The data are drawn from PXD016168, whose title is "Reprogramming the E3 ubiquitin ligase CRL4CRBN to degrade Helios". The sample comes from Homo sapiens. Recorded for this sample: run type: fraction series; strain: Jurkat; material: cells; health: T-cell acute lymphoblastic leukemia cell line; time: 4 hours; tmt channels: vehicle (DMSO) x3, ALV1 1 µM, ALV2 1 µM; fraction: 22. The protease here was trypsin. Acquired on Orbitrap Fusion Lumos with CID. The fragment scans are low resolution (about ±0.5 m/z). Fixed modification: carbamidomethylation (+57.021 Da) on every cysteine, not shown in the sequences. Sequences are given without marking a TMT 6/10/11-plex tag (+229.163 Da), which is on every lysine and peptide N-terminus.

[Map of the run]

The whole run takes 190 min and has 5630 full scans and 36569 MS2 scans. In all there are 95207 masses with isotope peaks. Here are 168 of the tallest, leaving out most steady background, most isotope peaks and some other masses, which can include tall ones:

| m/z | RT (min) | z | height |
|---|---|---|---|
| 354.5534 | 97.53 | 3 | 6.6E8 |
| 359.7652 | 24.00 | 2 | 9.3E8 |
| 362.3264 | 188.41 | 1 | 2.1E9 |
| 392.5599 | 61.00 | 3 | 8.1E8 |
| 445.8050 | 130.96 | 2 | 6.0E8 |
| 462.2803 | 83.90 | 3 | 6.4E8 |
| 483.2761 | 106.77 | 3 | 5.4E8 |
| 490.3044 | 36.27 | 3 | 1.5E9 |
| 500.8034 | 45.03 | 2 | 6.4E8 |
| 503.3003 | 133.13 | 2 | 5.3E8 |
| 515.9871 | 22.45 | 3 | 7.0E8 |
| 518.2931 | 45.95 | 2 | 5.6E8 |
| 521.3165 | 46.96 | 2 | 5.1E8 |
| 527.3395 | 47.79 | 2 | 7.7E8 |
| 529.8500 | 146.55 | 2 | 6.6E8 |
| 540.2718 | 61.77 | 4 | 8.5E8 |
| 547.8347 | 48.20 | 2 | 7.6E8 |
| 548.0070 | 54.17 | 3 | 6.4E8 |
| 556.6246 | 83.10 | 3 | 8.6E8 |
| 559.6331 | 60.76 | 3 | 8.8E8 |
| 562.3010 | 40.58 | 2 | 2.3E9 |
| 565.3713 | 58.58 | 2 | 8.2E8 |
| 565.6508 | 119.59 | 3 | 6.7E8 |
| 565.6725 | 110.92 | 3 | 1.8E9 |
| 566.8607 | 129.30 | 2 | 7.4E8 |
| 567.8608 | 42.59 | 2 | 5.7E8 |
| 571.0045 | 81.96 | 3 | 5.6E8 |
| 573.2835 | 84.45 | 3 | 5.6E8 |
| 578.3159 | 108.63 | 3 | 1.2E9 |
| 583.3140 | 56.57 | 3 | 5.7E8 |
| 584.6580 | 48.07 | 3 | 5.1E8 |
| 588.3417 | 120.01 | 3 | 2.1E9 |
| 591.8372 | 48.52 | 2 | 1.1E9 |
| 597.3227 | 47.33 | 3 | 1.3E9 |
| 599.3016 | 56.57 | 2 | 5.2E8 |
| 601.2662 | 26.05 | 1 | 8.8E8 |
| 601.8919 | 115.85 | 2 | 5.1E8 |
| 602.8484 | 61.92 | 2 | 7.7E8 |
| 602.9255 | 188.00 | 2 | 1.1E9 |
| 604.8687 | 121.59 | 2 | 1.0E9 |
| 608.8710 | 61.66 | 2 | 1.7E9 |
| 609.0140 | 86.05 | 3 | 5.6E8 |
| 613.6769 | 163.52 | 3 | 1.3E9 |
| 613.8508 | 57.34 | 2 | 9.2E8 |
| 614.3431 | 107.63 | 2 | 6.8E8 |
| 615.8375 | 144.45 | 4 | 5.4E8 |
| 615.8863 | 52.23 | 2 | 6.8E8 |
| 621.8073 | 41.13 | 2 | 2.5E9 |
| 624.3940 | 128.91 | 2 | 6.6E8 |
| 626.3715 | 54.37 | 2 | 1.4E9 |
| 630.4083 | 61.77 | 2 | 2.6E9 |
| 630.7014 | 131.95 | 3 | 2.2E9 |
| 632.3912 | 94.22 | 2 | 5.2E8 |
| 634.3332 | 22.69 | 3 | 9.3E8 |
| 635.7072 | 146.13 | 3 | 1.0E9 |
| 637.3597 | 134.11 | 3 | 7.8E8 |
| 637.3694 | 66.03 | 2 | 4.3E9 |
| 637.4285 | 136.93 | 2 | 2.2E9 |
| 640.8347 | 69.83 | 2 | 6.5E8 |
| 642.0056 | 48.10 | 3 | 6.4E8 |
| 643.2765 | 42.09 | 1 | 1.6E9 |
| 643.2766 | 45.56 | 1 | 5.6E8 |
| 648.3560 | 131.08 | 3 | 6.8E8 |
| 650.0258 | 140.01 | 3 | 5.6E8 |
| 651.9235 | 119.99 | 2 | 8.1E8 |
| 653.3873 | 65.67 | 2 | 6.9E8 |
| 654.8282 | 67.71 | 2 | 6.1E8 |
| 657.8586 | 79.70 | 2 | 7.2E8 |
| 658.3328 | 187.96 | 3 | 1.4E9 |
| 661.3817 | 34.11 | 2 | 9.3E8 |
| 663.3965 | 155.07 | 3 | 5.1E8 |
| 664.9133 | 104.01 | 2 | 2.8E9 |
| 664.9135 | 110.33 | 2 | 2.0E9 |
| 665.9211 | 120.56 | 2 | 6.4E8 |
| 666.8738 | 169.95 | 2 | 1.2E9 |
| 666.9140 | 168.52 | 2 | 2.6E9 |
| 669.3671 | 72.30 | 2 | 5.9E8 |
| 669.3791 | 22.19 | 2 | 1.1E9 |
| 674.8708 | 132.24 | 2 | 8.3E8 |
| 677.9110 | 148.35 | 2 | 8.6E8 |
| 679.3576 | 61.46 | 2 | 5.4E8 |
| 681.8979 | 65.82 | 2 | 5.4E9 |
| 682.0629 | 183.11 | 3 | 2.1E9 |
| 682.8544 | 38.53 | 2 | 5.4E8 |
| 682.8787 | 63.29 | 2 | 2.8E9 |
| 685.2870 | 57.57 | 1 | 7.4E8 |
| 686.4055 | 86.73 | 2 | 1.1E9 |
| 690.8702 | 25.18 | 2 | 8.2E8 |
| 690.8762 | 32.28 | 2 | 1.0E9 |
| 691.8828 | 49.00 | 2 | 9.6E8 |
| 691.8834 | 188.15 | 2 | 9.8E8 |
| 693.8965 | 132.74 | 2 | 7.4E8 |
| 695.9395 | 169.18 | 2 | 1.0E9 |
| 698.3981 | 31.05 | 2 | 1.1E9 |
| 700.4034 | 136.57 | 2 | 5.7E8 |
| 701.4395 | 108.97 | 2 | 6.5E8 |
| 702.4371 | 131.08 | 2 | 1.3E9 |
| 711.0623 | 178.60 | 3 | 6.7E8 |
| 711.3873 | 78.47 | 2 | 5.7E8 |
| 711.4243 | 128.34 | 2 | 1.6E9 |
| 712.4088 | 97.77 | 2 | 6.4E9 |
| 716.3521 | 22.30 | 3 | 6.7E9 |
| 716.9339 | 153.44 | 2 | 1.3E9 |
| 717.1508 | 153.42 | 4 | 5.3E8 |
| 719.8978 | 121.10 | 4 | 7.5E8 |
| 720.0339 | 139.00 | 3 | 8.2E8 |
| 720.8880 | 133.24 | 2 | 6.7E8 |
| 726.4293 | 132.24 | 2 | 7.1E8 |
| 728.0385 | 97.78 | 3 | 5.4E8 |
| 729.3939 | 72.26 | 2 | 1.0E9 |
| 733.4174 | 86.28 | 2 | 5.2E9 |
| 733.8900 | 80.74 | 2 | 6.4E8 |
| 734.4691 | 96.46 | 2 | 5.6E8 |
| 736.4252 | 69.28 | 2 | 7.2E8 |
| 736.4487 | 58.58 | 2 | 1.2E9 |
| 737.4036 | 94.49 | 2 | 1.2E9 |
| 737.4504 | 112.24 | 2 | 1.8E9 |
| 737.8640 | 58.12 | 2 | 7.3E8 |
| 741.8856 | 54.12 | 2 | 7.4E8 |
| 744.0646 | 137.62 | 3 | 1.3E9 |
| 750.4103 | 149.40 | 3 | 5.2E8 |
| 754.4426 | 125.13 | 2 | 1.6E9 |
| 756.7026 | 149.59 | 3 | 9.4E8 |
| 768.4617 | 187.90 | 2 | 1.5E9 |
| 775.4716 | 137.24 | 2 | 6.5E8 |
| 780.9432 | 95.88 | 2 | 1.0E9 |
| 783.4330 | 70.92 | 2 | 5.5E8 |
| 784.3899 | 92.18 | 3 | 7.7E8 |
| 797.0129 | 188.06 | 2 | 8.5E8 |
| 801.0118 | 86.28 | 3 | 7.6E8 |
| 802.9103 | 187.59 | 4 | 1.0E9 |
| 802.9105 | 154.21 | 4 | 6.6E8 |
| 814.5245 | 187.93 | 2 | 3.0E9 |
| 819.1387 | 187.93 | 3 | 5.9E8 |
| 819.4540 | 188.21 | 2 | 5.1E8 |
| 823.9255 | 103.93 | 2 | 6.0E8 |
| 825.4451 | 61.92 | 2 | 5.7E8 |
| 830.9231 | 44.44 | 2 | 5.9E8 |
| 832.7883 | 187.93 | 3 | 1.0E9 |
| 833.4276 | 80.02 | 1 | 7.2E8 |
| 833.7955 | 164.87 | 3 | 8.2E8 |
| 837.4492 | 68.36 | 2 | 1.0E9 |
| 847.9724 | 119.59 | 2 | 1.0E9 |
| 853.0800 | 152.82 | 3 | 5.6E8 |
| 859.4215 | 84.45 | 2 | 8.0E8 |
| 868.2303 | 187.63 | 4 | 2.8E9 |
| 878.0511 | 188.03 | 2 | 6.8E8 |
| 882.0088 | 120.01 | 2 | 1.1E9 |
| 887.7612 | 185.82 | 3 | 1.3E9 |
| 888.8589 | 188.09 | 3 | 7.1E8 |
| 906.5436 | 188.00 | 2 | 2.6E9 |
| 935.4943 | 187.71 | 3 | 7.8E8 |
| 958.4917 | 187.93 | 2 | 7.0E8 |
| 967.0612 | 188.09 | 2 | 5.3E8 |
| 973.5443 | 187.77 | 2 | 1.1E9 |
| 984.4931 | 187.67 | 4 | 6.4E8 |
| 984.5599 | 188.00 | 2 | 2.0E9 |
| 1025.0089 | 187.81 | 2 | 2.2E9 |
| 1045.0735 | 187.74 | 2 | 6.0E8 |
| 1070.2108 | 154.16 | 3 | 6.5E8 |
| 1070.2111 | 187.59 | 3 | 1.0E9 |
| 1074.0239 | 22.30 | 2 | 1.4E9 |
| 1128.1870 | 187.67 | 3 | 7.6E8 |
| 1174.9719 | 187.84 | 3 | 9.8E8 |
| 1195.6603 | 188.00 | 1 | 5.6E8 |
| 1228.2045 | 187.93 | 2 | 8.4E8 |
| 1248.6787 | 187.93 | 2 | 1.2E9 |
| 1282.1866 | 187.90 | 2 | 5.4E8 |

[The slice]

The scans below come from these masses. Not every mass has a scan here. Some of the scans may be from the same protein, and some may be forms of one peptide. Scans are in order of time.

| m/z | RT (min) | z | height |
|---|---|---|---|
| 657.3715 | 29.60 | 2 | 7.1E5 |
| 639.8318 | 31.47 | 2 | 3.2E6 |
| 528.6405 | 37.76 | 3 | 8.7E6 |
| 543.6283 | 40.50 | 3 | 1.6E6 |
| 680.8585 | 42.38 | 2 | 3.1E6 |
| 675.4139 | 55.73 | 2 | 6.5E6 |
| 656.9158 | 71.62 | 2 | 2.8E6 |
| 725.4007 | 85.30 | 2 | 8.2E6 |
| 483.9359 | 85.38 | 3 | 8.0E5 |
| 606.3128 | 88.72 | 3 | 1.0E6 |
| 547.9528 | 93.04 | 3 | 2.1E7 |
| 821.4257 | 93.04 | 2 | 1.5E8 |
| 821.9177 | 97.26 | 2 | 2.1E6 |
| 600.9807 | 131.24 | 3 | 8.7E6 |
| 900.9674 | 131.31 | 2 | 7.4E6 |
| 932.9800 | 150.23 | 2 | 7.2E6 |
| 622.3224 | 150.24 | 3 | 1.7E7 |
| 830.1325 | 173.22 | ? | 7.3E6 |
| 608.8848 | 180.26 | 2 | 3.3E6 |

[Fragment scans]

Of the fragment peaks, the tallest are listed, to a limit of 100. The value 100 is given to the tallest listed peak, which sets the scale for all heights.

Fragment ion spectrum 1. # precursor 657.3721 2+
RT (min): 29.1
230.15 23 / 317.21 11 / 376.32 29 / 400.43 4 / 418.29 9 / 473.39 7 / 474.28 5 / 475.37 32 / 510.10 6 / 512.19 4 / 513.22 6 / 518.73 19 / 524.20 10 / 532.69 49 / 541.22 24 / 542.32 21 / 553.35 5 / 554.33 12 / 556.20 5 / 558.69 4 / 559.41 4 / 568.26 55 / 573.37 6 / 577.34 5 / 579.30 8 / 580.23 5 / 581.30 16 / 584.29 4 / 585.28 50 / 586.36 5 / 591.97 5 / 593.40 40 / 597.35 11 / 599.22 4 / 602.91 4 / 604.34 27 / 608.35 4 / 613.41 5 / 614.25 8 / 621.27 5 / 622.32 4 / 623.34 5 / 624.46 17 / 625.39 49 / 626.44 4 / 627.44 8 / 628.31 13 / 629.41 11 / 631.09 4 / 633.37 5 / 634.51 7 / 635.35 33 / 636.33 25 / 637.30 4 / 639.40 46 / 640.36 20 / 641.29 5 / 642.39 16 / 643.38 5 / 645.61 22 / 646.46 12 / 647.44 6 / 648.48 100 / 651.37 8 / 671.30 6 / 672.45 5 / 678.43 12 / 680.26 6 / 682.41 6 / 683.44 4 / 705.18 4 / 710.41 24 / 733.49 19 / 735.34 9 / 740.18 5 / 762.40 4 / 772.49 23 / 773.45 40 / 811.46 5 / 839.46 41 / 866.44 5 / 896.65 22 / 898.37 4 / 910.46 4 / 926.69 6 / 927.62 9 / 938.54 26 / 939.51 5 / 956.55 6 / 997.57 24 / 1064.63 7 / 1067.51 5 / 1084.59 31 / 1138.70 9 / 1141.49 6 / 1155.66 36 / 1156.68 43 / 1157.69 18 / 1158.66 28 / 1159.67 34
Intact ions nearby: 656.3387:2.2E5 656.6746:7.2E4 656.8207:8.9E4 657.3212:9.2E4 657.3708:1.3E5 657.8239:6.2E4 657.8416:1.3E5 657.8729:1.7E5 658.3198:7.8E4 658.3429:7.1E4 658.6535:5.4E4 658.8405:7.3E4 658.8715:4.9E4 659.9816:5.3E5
Identified fragments:
- b1, 317.21
- y1, 376.32
- b2, 418.29
- y2, 475.37
- a3, 553.35
- b3, 581.30
- y3, 604.34
- precursor-18^2, 648.48
- a4, 682.41
- b4, 710.41
- y4, 733.49
- a5, 811.46
- b5, 839.46
- y5, 896.65
- a6, 910.46
- b6, 938.54
- b6 13C, 939.51
- y6, 997.57
Interpretation: STYEEVK
Probability correct: 0.99

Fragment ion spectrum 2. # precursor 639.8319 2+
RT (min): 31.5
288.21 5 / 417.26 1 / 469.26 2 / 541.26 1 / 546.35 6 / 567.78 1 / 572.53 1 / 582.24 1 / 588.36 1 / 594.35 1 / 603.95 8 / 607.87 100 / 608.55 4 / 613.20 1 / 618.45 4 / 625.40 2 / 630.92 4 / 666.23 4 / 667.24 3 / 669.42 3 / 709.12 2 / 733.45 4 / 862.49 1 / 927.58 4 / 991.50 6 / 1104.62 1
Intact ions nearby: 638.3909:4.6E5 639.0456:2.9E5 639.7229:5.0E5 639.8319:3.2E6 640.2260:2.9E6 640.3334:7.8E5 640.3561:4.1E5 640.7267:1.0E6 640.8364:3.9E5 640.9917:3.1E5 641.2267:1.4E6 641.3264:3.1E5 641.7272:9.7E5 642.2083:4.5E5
Identified fragments:
- y2, 288.21
- y3, 417.26
- y4, 546.35
- b3, 618.45
- precursor-18^2, 630.92
- b4, 733.45
- b5, 862.49
- b6, 991.50
- b7, 1104.62
Interpretation: LQM[Oxidation]DEELR
Probability correct: 0.90

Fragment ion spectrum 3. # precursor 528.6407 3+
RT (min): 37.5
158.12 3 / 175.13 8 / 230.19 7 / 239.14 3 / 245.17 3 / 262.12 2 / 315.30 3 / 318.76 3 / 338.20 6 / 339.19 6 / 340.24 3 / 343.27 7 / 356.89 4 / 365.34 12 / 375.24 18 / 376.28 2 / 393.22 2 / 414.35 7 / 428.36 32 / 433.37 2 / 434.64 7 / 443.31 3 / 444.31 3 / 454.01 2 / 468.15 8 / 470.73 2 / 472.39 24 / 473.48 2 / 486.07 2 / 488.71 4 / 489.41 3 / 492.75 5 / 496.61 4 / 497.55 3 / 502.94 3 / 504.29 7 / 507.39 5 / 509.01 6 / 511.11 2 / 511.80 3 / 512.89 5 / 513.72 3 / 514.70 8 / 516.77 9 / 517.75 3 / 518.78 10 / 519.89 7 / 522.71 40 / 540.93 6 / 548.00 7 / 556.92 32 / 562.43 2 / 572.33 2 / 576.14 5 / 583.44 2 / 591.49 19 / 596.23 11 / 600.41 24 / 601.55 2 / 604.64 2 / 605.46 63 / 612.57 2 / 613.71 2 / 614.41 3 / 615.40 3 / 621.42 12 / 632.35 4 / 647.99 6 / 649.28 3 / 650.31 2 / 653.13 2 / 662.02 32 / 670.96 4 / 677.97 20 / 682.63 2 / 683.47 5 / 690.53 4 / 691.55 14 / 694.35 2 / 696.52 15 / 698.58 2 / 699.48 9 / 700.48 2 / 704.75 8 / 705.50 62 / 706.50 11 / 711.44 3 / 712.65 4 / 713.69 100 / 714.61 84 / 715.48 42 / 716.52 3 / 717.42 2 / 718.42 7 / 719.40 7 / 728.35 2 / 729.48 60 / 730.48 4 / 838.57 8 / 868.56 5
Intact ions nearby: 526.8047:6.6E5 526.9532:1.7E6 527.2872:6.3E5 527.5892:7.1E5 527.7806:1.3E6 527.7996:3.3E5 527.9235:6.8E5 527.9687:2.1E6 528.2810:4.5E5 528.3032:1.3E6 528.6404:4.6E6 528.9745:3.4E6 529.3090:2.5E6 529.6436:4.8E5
Identified fragments:
- y1, 175.13
- a1, 315.30
- b1, 343.27
- y6^2, 365.34
- y3, 375.24
- y3 13C, 376.28
- b5^2, 428.36
- y7^2, 443.31
- a2, 444.31
- b2, 472.39
- b2 13C, 473.48
- y4, 504.29
- precursor-18^3, 522.71
- y9^2, 556.92
- b3, 600.41
- b3 13C, 601.55
- b8^2, 605.46
- y10^2, 621.42
- y5, 632.35
- b9^2, 662.02
- b10-18^2, 696.52
- b4, 699.48
- b4 13C, 700.48
- b10^2, 705.50
- y6, 729.48
- y6 13C, 730.48
- b5-17, 838.57
Interpretation: LEQVRPQELSR
Probability correct: 0.99

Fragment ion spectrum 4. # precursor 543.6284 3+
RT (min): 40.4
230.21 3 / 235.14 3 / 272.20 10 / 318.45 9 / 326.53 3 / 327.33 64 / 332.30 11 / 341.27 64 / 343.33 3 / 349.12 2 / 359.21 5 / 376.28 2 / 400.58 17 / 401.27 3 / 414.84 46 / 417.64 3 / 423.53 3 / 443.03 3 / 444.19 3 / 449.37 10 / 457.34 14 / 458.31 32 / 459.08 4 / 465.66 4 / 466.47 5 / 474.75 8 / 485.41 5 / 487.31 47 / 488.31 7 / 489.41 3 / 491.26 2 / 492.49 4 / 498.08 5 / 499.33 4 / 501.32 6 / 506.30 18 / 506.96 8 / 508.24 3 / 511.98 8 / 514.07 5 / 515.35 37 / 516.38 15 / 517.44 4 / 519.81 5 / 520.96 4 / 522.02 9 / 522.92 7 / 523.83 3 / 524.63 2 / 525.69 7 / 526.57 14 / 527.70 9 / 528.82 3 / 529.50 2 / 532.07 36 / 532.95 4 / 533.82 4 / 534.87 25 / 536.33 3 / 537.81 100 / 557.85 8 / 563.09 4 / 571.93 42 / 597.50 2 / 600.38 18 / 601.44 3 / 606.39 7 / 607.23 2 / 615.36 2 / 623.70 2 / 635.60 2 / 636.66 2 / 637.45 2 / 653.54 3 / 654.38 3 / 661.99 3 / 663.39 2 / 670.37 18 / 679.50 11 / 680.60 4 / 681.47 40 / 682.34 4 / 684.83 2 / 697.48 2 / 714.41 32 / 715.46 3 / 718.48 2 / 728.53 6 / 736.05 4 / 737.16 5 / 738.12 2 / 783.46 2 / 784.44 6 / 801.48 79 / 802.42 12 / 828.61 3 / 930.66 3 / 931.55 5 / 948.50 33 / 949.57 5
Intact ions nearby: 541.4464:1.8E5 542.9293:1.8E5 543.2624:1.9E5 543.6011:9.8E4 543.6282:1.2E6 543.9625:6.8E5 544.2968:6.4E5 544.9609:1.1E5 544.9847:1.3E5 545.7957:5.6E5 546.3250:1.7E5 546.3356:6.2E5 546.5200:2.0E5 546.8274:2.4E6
Identified fragments:
- y2, 272.20
- b4^2, 341.27
- b1, 343.33
- y7^2, 401.27
- b5^2, 414.84
- b6-18^2, 449.37
- b2, 457.34
- b6^2, 458.31
- y8^2, 474.75
- y4, 487.31
- y4 13C, 488.31
- b7-18^2, 506.30
- b7^2, 515.35
- precursor-18^3, 537.81
- b8^2, 571.93
- y5, 600.38
- y5 13C, 601.44
- b4-18, 663.39
- b10-18^2, 670.37
- b10^2, 679.50
- b4, 681.47
- b4 13C, 682.34
- y6, 714.41
- y6 13C, 715.46
- y7, 801.48
- y7 13C, 802.42
- y8, 948.50
- y8 13C, 949.57
Interpretation: LNSHFSNLSQPR
Probability correct: 0.99

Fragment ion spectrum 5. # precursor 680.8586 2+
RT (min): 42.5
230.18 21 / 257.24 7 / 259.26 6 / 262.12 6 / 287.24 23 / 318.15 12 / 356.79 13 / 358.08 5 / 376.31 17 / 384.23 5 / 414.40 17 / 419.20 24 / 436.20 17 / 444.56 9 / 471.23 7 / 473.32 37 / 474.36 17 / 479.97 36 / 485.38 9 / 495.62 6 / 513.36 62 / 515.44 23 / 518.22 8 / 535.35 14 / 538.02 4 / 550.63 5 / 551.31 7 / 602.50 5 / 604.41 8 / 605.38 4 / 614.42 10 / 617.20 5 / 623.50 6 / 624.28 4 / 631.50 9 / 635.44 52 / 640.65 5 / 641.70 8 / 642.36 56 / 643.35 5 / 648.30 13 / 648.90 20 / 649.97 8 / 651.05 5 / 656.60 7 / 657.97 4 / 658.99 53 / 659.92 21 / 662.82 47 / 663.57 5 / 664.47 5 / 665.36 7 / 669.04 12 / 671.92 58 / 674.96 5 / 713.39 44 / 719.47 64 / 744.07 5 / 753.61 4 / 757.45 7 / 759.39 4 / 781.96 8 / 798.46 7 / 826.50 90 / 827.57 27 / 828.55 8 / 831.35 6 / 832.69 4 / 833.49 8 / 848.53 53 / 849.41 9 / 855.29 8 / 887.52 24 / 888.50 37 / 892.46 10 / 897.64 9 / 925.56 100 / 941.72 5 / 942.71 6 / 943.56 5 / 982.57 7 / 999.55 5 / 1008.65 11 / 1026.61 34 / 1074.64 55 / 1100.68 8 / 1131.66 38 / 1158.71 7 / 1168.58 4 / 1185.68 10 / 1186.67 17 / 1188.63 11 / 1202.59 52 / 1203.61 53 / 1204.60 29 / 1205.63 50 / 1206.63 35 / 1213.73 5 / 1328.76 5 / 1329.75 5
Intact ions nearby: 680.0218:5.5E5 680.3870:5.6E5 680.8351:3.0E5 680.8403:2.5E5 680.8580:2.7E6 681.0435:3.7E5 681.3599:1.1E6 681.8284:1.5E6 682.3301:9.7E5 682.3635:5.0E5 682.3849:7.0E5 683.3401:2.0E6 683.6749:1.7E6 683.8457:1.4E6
Identified fragments:
- a1, 259.26
- b1, 287.24
- y2-17, 318.15
- b2, 384.23
- y3-17, 419.20
- y3, 436.20
- a3, 485.38
- b3, 513.36
- y4-17, 518.22
- y4, 535.35
- a4, 614.42
- b4, 642.36
- b4 13C, 643.35
- y5, 648.30
- precursor-18^2, 671.92
- b5, 713.39
- y6, 719.47
- a6, 798.46
- b6, 826.50
- b6 13C, 827.57
- y7-17, 831.35
- y7, 848.53
- y7 13C, 849.41
- b7, 925.56
- b8-18, 1008.65
- b8, 1026.61
- y9, 1074.64
- b9-18, 1168.58
- b9, 1186.67
Interpretation: GPEEALVTCR
Probability correct: 0.99

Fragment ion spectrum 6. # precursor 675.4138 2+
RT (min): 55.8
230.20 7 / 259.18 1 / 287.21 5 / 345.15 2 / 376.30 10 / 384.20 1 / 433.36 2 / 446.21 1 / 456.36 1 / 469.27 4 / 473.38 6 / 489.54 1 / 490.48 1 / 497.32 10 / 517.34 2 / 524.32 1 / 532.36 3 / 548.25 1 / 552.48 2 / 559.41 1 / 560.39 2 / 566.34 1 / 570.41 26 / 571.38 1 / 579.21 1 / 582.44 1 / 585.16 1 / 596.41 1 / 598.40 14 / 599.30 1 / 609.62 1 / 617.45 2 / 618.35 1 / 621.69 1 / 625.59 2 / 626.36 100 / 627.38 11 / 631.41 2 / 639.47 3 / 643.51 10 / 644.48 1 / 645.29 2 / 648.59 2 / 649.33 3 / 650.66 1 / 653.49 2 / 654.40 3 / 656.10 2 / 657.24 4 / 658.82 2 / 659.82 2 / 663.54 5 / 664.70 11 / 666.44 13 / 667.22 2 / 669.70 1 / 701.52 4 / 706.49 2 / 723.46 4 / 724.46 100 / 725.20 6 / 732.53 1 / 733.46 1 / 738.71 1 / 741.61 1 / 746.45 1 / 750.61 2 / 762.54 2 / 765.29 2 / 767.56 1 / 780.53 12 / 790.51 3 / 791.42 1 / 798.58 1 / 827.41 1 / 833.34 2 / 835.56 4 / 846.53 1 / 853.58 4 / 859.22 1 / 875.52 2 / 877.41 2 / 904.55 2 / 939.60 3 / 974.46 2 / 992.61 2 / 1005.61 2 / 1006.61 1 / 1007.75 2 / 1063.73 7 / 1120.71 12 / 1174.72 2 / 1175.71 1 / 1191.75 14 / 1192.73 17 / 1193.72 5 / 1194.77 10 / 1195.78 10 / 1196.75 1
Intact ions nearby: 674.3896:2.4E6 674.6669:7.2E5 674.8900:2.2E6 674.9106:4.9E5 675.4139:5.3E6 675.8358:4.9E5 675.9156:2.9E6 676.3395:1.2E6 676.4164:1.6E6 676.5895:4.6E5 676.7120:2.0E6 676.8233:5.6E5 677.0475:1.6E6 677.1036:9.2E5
Identified fragments:
- b1, 287.21
- y1, 376.30
- a3, 469.27
- y2, 473.38
- b3, 497.32
- y8^2, 532.36
- y3, 570.41
- y3 13C, 571.38
- a4, 598.40
- b4, 626.36
- y4, 627.38
- precursor-18^2, 666.44
- b5, 723.46
- y5, 724.46
- b6-18, 762.54
- b6, 780.53
- y6-18, 835.56
- y6, 853.58
- b7, 877.41
- b8, 974.46
- y8, 1063.73
Interpretation: GPLEPGPPK
Probability correct: 0.99

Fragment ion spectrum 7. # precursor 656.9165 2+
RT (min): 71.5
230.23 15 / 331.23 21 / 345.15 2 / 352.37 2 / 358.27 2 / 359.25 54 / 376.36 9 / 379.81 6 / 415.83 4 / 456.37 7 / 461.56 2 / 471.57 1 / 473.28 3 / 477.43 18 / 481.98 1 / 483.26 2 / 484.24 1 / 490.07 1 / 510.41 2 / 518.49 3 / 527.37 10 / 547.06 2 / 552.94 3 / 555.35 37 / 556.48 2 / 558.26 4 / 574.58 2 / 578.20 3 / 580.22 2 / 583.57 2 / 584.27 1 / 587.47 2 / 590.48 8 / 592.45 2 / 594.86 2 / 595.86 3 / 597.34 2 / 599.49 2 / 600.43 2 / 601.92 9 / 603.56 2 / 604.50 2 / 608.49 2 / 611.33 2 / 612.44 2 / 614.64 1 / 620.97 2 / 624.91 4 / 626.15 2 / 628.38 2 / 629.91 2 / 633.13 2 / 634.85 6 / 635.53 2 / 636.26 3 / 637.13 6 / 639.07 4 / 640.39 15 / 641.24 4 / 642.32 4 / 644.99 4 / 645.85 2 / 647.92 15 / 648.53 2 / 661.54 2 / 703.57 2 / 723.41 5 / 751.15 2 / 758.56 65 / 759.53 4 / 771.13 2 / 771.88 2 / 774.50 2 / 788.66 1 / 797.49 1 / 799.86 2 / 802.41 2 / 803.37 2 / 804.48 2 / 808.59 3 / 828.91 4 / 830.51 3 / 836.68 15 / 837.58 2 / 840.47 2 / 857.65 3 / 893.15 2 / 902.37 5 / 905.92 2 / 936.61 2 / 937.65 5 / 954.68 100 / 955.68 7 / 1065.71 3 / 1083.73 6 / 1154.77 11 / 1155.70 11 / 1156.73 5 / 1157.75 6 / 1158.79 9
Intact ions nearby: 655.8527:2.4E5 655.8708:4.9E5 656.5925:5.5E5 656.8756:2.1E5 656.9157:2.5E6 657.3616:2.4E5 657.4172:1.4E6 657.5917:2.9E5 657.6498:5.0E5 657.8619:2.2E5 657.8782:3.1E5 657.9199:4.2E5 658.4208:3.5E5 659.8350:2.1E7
Identified fragments:
- a1 or y4^2, 331.23
- b1, 359.25
- y1, 376.36
- y5^2, 379.81
- b2, 456.37
- y2, 477.43
- a3, 527.37
- b3, 555.35
- b3 13C, 556.48
- y3, 590.48
- precursor-18^2, 647.92
- b5, 723.41
- y5, 758.56
- y5 13C, 759.53
- a6, 808.59
- b6, 836.68
- b6 13C, 837.58
- y6, 857.65
- y7, 954.68
- y7 13C, 955.68
Interpretation: EPVPAITK
Probability correct: 0.99

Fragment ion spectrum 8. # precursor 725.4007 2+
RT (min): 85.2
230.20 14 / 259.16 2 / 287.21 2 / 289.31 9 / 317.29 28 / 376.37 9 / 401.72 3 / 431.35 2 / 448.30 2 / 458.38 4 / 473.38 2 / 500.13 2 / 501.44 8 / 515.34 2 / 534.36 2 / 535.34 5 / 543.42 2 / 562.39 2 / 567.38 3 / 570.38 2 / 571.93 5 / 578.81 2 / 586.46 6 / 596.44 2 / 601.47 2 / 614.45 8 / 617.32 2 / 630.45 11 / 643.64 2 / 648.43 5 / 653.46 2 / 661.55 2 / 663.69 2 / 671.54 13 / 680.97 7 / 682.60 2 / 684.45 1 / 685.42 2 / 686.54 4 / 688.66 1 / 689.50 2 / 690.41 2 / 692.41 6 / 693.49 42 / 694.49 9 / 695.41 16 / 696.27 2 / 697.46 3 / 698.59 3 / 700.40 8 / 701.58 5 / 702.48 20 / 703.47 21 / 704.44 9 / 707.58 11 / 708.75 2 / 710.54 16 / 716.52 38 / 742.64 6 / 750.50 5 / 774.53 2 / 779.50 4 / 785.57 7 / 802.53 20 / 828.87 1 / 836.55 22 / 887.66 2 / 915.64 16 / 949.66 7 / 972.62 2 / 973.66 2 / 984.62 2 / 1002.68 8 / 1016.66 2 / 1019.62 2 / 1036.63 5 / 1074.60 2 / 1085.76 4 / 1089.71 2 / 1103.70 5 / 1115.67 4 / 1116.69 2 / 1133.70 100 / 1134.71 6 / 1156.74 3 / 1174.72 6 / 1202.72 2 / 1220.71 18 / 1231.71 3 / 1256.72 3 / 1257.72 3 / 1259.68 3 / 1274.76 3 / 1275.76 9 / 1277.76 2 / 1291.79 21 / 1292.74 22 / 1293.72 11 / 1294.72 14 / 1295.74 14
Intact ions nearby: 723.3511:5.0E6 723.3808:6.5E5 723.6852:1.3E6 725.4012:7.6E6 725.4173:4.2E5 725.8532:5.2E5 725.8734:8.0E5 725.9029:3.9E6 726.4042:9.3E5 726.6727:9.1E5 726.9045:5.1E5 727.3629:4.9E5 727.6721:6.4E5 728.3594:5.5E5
Identified fragments:
- y2-17, 259.16
- a1, 289.31
- b1, 317.29
- y4-17, 431.35
- y4, 448.30
- a3, 473.38
- b3, 501.44
- y5, 535.34
- y11^2, 567.38
- a4, 586.46
- b4, 614.45
- y6-18, 630.45
- y6, 648.43
- b5-18, 653.46
- b5, 671.54
- precursor-18^2, 716.52
- a6, 774.53
- y7, 779.50
- b6, 802.53
- y8, 836.55
- b7, 915.64
- y9, 949.66
- b8-18, 984.62
- b8, 1002.68
- y10, 1036.63
- b9-18, 1085.76
- b9, 1103.70
- y11-18, 1115.67
- y11, 1133.70
- y11 13C, 1134.71
- b10-18, 1156.74
- b10, 1174.72
- b11-18, 1257.72
- b11, 1275.76
Interpretation: SPSLGMLSTATR
Probability correct: 0.99

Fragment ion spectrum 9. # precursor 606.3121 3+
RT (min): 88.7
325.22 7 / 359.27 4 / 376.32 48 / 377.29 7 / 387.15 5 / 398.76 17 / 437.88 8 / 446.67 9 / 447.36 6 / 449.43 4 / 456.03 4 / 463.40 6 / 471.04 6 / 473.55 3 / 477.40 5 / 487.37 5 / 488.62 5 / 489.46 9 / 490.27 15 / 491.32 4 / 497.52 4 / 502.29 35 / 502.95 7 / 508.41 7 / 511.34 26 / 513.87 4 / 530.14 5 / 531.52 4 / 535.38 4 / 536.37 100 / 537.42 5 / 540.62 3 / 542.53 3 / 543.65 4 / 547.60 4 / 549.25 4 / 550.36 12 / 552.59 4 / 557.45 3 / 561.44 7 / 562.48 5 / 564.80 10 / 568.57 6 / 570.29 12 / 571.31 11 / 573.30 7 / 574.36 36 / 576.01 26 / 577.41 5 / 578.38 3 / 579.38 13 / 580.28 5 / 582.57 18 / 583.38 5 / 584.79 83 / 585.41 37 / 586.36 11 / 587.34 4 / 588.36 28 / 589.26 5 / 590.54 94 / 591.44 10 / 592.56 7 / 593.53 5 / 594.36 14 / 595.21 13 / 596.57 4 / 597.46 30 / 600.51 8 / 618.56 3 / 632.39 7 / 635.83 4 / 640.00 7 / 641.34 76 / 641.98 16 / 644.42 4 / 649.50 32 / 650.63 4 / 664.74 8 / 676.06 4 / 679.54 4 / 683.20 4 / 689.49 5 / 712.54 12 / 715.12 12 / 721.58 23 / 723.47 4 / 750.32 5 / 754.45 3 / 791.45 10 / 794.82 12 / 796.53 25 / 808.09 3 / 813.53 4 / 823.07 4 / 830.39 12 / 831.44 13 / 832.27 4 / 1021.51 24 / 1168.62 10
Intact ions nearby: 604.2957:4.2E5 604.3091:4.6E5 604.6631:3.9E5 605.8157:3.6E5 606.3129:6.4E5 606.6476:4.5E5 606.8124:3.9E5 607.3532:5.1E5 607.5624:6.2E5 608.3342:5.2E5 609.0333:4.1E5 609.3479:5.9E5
Identified fragments:
- y1, 376.32
- y1 13C, 377.29
- y4^2, 398.76
- b6^2, 446.67
- y5^2, 463.40
- b7-18^2, 502.29
- b7^2, 511.34
- y6^2, 513.87
- y2, 536.37
- y2 13C, 537.42
- b8-18^2, 576.01
- b8^2, 584.79
- precursor-18^3, 600.51
- b9^2, 641.34
- b4, 644.42
- y3, 649.50
- y3 13C, 650.63
- b10-18^2, 712.54
- b10^2, 721.58
- b5, 791.45
- y4, 796.53
- b7, 1021.51
- b8, 1168.62
Interpretation: ESPTM[Oxidation]TEFLCK
Probability correct: 0.99

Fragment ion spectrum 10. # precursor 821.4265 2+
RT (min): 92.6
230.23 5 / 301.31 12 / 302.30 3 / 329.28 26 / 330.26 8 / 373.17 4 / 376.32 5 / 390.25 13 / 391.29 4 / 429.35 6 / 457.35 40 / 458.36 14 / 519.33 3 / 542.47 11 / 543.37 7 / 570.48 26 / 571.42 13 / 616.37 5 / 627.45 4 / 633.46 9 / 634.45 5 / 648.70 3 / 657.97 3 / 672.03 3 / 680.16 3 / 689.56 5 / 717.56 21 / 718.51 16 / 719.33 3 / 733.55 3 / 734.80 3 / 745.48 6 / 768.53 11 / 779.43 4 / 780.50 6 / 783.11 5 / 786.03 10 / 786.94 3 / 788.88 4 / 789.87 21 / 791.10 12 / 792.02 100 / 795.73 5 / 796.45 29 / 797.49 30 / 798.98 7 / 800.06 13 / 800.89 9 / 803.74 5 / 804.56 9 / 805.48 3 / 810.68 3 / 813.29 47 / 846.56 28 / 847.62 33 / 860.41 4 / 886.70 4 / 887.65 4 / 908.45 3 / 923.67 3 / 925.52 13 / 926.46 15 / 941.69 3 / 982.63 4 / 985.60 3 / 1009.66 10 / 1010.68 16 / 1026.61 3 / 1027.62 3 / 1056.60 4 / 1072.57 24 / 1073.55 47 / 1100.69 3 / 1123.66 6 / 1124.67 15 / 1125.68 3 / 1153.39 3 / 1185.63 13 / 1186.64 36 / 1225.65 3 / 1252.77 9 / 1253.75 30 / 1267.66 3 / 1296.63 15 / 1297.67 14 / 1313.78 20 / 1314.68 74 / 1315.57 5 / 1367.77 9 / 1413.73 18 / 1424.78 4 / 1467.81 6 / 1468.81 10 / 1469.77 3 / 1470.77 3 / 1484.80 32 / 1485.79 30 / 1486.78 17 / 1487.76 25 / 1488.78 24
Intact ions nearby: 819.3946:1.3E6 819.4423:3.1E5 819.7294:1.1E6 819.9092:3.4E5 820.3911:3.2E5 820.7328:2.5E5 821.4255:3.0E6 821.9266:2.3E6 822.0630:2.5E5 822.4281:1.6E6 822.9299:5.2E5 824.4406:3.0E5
Identified fragments:
- a1, 301.31
- b1, 329.28
- y3, 390.25
- y3 13C, 391.29
- a2, 429.35
- b2, 457.35
- b2 13C, 458.36
- y4, 519.33
- a3, 542.47
- b3, 570.48
- b3 13C, 571.42
- y5-17, 616.37
- y5, 633.46
- a4, 689.56
- b4, 717.56
- y6-17, 779.43
- y6, 796.45
- b5, 846.56
- y7-17, 908.45
- y7, 925.52
- b6, 1009.66
- y8, 1072.57
- b7, 1123.66
- y9, 1185.63
- b8, 1252.77
- y10-17, 1296.63
- y10-17 13C, 1297.67
- y10, 1313.78
- b10, 1467.81
Interpretation: VQIFEYNENTR
Probability correct: 0.99

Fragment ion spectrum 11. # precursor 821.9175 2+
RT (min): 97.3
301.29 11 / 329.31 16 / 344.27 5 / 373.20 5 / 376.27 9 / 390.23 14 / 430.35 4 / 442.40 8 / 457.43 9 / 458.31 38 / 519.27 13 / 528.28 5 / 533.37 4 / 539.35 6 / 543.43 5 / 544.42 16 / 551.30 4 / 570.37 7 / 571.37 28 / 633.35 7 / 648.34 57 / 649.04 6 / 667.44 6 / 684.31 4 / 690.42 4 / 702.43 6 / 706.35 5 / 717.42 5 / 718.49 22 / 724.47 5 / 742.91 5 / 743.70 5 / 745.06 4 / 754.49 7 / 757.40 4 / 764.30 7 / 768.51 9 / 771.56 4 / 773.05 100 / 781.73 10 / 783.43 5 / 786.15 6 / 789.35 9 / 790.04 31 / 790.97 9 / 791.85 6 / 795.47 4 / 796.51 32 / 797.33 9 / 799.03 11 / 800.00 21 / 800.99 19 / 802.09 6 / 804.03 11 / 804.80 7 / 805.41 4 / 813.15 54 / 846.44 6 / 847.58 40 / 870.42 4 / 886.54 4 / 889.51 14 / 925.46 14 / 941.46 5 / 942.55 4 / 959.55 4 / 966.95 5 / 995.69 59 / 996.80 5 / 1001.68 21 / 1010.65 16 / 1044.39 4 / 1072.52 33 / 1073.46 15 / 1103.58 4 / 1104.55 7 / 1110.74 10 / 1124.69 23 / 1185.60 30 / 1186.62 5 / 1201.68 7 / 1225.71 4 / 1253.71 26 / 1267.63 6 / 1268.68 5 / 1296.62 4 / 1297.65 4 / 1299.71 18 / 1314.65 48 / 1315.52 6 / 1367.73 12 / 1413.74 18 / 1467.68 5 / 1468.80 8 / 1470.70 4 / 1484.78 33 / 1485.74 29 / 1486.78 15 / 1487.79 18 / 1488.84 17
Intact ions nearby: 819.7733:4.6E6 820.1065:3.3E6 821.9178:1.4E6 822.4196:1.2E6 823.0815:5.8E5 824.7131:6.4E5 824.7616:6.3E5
Compared with scan 10, this peptide measures about 0.98 Da heavier. Recurring here: scan 10's b1, y3, y4, y5, y6, y7, y8 and y9.
Identified fragments:
- a1, 301.29
- b1, 329.31
- y3-17, 373.20
- y3, 390.23
- a2, 430.35
- b2, 458.31
- y4, 519.27
- a3, 543.43
- b3, 571.37
- y5, 633.35
- a4, 690.42
- b4, 718.49
- y6, 796.51
- y6 13C, 797.33
- precursor-18^2, 813.15
- b5, 847.58
- y7, 925.46
- b6, 1010.65
- y8, 1072.52
- y8 13C, 1073.46
- b7, 1124.69
- y9, 1185.60
- y9 13C, 1186.62
- a8, 1225.71
- b8, 1253.71
- y10-18, 1296.62
- y10, 1314.65
- y10 13C, 1315.52
- b9, 1367.73
- b10, 1468.80
Interpretation: VQ[Deamidated]IFEYNENTR
Probability correct: 0.99

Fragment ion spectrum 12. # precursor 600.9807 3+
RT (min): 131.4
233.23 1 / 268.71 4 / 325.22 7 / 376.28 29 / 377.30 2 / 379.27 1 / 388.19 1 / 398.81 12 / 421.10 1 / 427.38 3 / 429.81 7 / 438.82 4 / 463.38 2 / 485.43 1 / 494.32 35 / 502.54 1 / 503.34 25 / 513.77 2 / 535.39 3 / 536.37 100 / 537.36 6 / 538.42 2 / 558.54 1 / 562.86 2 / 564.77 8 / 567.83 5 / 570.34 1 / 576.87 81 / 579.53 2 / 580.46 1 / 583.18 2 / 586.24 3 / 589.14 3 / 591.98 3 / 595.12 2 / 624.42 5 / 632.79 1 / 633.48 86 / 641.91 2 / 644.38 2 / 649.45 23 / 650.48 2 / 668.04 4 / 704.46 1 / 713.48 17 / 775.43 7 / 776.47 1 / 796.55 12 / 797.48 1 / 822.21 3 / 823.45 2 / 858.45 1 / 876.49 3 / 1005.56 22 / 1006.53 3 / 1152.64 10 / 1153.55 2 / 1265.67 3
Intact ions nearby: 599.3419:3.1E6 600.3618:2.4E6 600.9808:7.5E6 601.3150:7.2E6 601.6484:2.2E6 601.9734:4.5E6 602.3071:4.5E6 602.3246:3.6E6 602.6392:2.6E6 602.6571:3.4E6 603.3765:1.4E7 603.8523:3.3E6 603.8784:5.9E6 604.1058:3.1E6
Compared with scan 9, this peptide measures about 15.99 Da lighter. The peaks in common include scan 9's y1, y2, y3, y4, y4^2, y5^2 and y6^2. Shifted by that mass, divided by the ion's charge: that scan's b5 to 775.43, b6^2 to 438.82, b7 to 1005.56, b7^2 to 503.34, b8 to 1152.64.
Identified fragments:
- y2^2, 268.71
- y3^2, 325.22
- y1, 376.28
- y1 13C, 377.30
- y4^2, 398.81
- b6-18^2, 429.81
- b6^2, 438.82
- y5^2, 463.38
- b7-18^2, 494.32
- b7^2, 503.34
- y6^2, 513.77
- y2, 536.37
- y2 13C, 537.36
- b8-18^2, 567.83
- b8^2, 576.87
- b9-18^2, 624.42
- b9^2, 633.48
- y3, 649.45
- y3 13C, 650.48
- b5, 775.43
- b5 13C, 776.47
- y4, 796.55
- y4 13C, 797.48
- b6, 876.49
- b7, 1005.56
- b7 13C, 1006.53
- b8, 1152.64
- b8 13C, 1153.55
- b9, 1265.67
Interpretation: ESPTMTEFLCK
Probability correct: 0.99

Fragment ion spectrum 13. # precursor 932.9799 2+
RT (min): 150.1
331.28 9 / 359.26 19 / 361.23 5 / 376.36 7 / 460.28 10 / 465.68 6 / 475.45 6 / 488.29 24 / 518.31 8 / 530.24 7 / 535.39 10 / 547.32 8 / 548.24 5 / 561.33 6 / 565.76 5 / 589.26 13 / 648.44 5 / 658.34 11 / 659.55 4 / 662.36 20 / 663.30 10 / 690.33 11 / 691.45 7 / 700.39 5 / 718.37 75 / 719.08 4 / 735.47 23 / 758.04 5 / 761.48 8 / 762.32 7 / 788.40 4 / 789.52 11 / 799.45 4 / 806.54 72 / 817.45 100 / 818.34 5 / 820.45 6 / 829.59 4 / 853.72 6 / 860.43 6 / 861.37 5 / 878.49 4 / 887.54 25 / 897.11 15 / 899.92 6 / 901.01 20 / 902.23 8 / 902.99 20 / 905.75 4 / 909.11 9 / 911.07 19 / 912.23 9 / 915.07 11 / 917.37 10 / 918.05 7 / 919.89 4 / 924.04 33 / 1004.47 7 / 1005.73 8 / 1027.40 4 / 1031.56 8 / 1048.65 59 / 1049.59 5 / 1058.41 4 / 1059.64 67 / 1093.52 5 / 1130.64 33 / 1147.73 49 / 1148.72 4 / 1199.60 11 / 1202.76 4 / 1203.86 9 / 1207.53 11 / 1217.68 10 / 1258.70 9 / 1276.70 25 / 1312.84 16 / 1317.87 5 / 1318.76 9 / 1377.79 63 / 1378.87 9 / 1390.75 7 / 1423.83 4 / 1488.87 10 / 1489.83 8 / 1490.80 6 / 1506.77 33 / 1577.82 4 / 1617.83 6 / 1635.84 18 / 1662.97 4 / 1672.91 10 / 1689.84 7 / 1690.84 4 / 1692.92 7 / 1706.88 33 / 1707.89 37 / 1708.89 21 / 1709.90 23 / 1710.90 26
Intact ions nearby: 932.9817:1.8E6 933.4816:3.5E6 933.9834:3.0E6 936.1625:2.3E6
Identified fragments:
- a1, 331.28
- b1, 359.26
- a2, 460.28
- b2, 488.29
- y4-17, 518.31
- y4, 535.39
- a3, 561.33
- b3, 589.26
- y5, 648.44
- a4, 690.33
- b4-18, 700.39
- b4, 718.37
- y6, 735.47
- y7-18, 788.40
- a5, 789.52
- b5-18, 799.45
- y7, 806.54
- b5, 817.45
- b5 13C, 818.34
- precursor-18^2, 924.04
- y9, 1048.65
- y9 13C, 1049.59
- b7, 1059.64
- b8, 1130.64
- y10, 1147.73
- y10 13C, 1148.72
- b9-18, 1199.60
- b9, 1217.68
- y11-18, 1258.70
- y11, 1276.70
- y12, 1377.79
- y12 13C, 1378.87
- y13-18, 1488.87
- b11, 1490.80
- y13, 1506.77
- b12, 1577.82
- a13, 1662.97
- b13-18, 1672.91
Interpretation: EETEVLEASLCSLR
Probability correct: 0.99

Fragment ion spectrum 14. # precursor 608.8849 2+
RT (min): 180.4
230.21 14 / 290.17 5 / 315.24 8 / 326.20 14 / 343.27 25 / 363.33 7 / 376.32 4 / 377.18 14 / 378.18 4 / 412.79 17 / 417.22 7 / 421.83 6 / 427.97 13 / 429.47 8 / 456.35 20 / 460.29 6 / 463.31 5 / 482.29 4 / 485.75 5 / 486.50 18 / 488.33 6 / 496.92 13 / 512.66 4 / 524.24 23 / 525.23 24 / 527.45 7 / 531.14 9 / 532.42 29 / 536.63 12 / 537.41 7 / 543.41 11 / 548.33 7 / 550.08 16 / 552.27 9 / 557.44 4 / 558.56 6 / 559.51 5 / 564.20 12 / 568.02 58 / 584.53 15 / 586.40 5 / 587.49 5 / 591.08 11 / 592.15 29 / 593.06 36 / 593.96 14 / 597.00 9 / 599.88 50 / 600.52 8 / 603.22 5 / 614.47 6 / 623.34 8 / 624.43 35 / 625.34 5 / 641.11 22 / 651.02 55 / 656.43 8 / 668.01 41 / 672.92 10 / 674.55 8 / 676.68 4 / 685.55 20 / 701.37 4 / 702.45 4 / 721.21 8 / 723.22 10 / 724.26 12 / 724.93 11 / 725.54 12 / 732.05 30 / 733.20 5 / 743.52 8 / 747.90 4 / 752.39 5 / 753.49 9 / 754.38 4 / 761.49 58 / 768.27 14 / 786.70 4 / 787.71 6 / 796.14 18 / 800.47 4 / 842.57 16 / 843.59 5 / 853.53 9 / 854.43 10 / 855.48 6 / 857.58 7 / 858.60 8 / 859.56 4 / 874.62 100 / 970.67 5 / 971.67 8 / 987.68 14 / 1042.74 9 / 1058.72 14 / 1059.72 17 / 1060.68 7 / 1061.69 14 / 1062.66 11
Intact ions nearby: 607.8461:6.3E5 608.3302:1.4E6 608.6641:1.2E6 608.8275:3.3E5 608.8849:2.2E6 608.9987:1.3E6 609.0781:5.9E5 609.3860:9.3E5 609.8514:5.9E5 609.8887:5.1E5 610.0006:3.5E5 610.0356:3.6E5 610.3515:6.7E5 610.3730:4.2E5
Identified fragments:
- a1, 315.24
- y3-17, 326.20
- y3 or b1, 343.27
- y4 or b2, 456.35
- b3, 543.41
- precursor-18^2, 599.88
- b4, 614.47
- y6-18, 656.43
- y6, 674.55
- b5-18, 743.52
- y7, 761.49
- y8 or b6, 874.62
- b7, 971.67
- b8, 1042.74
Interpretation: LLSAFLPAR
Probability correct: 0.99

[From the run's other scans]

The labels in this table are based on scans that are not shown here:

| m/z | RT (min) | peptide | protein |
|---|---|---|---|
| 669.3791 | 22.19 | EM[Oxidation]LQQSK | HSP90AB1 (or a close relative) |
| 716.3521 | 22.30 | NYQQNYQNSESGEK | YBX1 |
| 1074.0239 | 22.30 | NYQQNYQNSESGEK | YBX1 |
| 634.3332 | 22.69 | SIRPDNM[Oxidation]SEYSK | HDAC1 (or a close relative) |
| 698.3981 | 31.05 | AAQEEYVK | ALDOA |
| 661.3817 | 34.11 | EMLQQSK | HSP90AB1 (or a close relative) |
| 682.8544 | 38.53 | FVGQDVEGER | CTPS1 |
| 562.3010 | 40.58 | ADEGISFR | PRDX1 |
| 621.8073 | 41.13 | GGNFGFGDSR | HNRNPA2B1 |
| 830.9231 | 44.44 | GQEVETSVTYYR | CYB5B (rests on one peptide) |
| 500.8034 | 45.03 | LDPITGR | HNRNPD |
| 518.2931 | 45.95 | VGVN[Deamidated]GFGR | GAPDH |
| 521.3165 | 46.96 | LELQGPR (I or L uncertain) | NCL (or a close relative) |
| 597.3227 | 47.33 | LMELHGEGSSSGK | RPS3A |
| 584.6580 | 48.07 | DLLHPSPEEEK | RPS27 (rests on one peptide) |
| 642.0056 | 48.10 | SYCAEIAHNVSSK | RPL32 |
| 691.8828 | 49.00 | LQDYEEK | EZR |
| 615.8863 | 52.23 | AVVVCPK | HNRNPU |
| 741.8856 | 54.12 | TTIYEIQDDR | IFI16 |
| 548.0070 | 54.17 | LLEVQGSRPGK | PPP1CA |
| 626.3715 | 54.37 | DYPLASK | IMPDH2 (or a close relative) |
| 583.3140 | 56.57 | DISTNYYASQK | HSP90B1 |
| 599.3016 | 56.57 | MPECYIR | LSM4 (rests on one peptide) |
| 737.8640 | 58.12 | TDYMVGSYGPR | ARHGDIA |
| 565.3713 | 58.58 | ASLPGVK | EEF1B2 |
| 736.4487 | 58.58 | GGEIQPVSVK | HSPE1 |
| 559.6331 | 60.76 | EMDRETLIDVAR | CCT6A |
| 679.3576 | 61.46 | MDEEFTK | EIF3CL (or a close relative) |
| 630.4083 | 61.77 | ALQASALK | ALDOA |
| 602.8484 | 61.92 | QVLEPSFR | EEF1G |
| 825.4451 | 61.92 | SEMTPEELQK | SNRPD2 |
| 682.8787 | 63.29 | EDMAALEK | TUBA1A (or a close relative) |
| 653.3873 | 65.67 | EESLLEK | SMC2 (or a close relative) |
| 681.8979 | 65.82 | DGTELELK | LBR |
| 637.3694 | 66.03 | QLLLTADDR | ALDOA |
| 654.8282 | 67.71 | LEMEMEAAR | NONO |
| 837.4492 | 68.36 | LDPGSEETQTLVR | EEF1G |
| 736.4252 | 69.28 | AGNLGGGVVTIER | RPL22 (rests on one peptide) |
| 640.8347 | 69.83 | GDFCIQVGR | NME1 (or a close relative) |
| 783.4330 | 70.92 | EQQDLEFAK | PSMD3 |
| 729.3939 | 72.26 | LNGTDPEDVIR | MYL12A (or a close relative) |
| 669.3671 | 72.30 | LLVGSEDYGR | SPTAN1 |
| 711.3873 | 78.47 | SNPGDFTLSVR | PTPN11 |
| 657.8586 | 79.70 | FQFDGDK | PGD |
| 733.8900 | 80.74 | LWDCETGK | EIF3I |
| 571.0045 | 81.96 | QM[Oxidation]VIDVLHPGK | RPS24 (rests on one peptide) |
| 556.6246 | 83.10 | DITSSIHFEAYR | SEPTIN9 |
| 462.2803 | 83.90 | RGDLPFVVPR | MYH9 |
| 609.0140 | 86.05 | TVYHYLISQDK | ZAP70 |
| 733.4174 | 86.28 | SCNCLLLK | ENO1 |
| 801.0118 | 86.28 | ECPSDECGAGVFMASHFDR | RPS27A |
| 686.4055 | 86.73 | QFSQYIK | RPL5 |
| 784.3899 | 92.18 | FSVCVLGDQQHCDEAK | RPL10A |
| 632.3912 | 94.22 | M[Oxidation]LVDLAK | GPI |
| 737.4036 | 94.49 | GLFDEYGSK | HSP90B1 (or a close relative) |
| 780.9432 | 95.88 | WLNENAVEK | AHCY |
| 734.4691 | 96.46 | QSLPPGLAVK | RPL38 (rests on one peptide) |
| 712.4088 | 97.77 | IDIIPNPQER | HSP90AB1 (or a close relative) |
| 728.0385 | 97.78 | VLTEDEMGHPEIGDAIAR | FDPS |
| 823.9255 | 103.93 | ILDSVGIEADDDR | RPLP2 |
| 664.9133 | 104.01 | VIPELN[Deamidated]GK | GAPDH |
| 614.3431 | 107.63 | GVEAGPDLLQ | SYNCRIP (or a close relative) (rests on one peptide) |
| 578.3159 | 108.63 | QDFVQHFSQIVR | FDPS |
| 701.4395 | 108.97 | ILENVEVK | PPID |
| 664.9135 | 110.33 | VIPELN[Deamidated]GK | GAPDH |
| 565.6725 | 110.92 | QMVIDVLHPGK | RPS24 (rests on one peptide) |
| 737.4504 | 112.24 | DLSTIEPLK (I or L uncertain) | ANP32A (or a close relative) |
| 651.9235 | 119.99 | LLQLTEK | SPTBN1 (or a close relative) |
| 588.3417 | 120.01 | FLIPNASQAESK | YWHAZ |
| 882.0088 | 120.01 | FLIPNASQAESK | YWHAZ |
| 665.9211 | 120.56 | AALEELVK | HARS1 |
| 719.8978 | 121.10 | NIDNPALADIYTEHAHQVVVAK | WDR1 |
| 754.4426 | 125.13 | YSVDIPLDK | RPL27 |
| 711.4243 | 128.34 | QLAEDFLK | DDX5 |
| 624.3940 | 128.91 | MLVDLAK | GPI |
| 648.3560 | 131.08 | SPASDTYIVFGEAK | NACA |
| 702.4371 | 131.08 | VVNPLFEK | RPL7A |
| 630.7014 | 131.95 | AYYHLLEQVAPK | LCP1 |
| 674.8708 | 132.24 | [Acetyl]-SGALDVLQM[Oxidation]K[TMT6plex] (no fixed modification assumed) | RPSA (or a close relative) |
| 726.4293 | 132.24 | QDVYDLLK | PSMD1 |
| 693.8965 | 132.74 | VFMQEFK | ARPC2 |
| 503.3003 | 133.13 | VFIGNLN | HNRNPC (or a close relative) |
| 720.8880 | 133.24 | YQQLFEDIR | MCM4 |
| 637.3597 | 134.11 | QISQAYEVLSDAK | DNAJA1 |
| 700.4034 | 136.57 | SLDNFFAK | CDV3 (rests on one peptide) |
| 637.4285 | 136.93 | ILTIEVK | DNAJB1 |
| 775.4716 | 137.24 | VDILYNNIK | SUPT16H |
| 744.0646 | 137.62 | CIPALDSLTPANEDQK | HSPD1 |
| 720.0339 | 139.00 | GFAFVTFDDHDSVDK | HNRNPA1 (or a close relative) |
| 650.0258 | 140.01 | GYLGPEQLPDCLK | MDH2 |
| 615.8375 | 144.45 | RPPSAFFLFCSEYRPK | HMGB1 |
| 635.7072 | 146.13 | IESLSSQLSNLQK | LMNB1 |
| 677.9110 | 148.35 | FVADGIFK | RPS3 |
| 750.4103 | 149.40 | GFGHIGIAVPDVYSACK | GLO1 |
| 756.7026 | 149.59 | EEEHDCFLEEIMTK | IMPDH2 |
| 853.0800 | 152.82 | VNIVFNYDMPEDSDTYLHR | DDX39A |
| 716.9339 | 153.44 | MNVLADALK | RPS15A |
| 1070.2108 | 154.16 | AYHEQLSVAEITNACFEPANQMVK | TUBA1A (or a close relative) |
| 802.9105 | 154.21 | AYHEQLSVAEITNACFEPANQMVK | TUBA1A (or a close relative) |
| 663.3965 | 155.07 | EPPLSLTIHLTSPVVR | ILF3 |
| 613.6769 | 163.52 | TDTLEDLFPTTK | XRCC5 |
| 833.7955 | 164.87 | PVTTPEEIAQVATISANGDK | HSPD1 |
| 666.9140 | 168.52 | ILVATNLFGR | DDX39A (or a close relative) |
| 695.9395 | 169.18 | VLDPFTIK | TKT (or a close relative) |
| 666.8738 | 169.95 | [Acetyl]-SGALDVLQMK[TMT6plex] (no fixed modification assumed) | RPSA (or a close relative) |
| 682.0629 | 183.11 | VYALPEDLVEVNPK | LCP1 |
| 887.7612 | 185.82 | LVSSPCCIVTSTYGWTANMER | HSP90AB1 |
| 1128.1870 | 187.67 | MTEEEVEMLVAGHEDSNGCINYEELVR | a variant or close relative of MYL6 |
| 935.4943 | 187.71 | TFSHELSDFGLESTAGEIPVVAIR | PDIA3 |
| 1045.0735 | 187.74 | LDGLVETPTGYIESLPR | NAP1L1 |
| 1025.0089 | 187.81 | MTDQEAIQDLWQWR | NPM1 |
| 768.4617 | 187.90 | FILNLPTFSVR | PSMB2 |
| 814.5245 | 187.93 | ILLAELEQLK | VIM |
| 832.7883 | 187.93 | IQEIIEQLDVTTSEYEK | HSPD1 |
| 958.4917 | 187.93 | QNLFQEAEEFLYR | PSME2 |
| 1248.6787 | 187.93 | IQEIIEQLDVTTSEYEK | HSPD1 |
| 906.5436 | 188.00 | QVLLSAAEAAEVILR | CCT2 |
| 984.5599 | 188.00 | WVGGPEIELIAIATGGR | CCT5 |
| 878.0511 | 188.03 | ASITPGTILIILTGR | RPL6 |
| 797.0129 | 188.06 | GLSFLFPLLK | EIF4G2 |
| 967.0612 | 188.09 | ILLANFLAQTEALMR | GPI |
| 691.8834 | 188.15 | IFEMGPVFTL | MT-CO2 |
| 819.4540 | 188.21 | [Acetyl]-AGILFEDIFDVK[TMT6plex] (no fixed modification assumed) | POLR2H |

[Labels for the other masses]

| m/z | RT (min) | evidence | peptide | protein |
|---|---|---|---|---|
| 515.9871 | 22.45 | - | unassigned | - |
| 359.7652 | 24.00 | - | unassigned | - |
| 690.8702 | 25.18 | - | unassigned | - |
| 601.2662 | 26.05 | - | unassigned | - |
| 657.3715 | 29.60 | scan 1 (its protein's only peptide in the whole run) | STYEEVK | EURL (rests on one peptide) |
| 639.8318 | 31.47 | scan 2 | LQM[Oxidation]DEELR | GSE1 |
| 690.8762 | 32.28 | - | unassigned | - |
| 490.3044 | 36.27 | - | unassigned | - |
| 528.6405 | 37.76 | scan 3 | LEQVRPQELSR | GSE1 |
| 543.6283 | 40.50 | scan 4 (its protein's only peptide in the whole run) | LNSHFSNLSQPR | DDX25 (rests on one peptide) |
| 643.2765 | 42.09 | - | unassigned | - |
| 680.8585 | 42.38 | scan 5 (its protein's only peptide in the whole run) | GPEEALVTCR | TTC7A (rests on one peptide) |
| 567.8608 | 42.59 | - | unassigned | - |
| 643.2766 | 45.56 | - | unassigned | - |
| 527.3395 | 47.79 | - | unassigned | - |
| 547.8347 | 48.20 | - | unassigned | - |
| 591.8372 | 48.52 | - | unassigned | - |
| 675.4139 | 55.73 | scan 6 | GPLEPGPPK | RBCK1 |
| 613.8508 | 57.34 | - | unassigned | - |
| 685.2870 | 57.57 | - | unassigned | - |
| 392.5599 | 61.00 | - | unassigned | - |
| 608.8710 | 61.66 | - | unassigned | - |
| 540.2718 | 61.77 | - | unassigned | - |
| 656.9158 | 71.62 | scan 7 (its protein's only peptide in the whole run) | EPVPAITK | TSHZ1 (rests on one peptide) |
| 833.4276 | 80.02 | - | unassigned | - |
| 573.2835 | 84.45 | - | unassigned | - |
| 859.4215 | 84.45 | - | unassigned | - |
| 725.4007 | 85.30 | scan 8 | SPSLGMLSTATR | GSE1 |
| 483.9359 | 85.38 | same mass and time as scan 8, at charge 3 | SPSLGMLSTATR | GSE1 |
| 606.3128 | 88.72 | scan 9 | ESPTM[Oxidation]TEFLCK | AGPAT5 |
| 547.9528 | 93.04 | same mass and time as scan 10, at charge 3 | VQIFEYNENTR | SEH1L |
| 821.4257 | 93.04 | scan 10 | VQIFEYNENTR | SEH1L |
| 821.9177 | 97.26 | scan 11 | VQ[Deamidated]IFEYNENTR | SEH1L |
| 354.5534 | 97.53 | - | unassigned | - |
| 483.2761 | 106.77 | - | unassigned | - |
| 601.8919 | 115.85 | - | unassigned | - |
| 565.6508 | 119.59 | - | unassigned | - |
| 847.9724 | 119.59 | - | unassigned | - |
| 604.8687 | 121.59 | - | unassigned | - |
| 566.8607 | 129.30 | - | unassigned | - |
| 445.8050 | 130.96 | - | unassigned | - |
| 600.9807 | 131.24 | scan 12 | ESPTMTEFLCK | AGPAT5 |
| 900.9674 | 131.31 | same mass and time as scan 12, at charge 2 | ESPTMTEFLCK | AGPAT5 |
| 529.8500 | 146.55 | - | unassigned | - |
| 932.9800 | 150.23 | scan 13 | EETEVLEASLCSLR | RABEP2 |
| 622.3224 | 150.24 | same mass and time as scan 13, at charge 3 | EETEVLEASLCSLR | RABEP2 |
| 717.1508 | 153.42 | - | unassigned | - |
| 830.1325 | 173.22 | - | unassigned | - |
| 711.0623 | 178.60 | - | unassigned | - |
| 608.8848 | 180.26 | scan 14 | LLSAFLPAR | AGPAT5 |
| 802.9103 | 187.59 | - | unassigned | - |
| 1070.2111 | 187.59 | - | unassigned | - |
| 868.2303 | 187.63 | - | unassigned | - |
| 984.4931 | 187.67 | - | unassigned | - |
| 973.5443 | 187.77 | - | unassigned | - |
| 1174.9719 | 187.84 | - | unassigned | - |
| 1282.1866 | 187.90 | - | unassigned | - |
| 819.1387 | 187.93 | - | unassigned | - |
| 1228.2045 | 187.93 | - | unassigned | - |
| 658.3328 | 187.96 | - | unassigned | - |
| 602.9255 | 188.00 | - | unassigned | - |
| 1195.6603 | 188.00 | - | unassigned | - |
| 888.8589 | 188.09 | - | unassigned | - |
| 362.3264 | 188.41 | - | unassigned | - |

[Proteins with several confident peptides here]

- Scans 2, 3 and 8: 3 peptides of Genetic suppressor element 1 (GSE1, Q14687). These scans cover residues 10-21, 331-338 and 952-962 of its 1217 residues.
- Scans 9, 12 and 14: 2 peptides of 1-acyl-sn-glycerol-3-phosphate acyltransferase epsilon (AGPAT5, Q9NUQ2). These scans cover residues 37-45 and 243-253 of its 364 residues.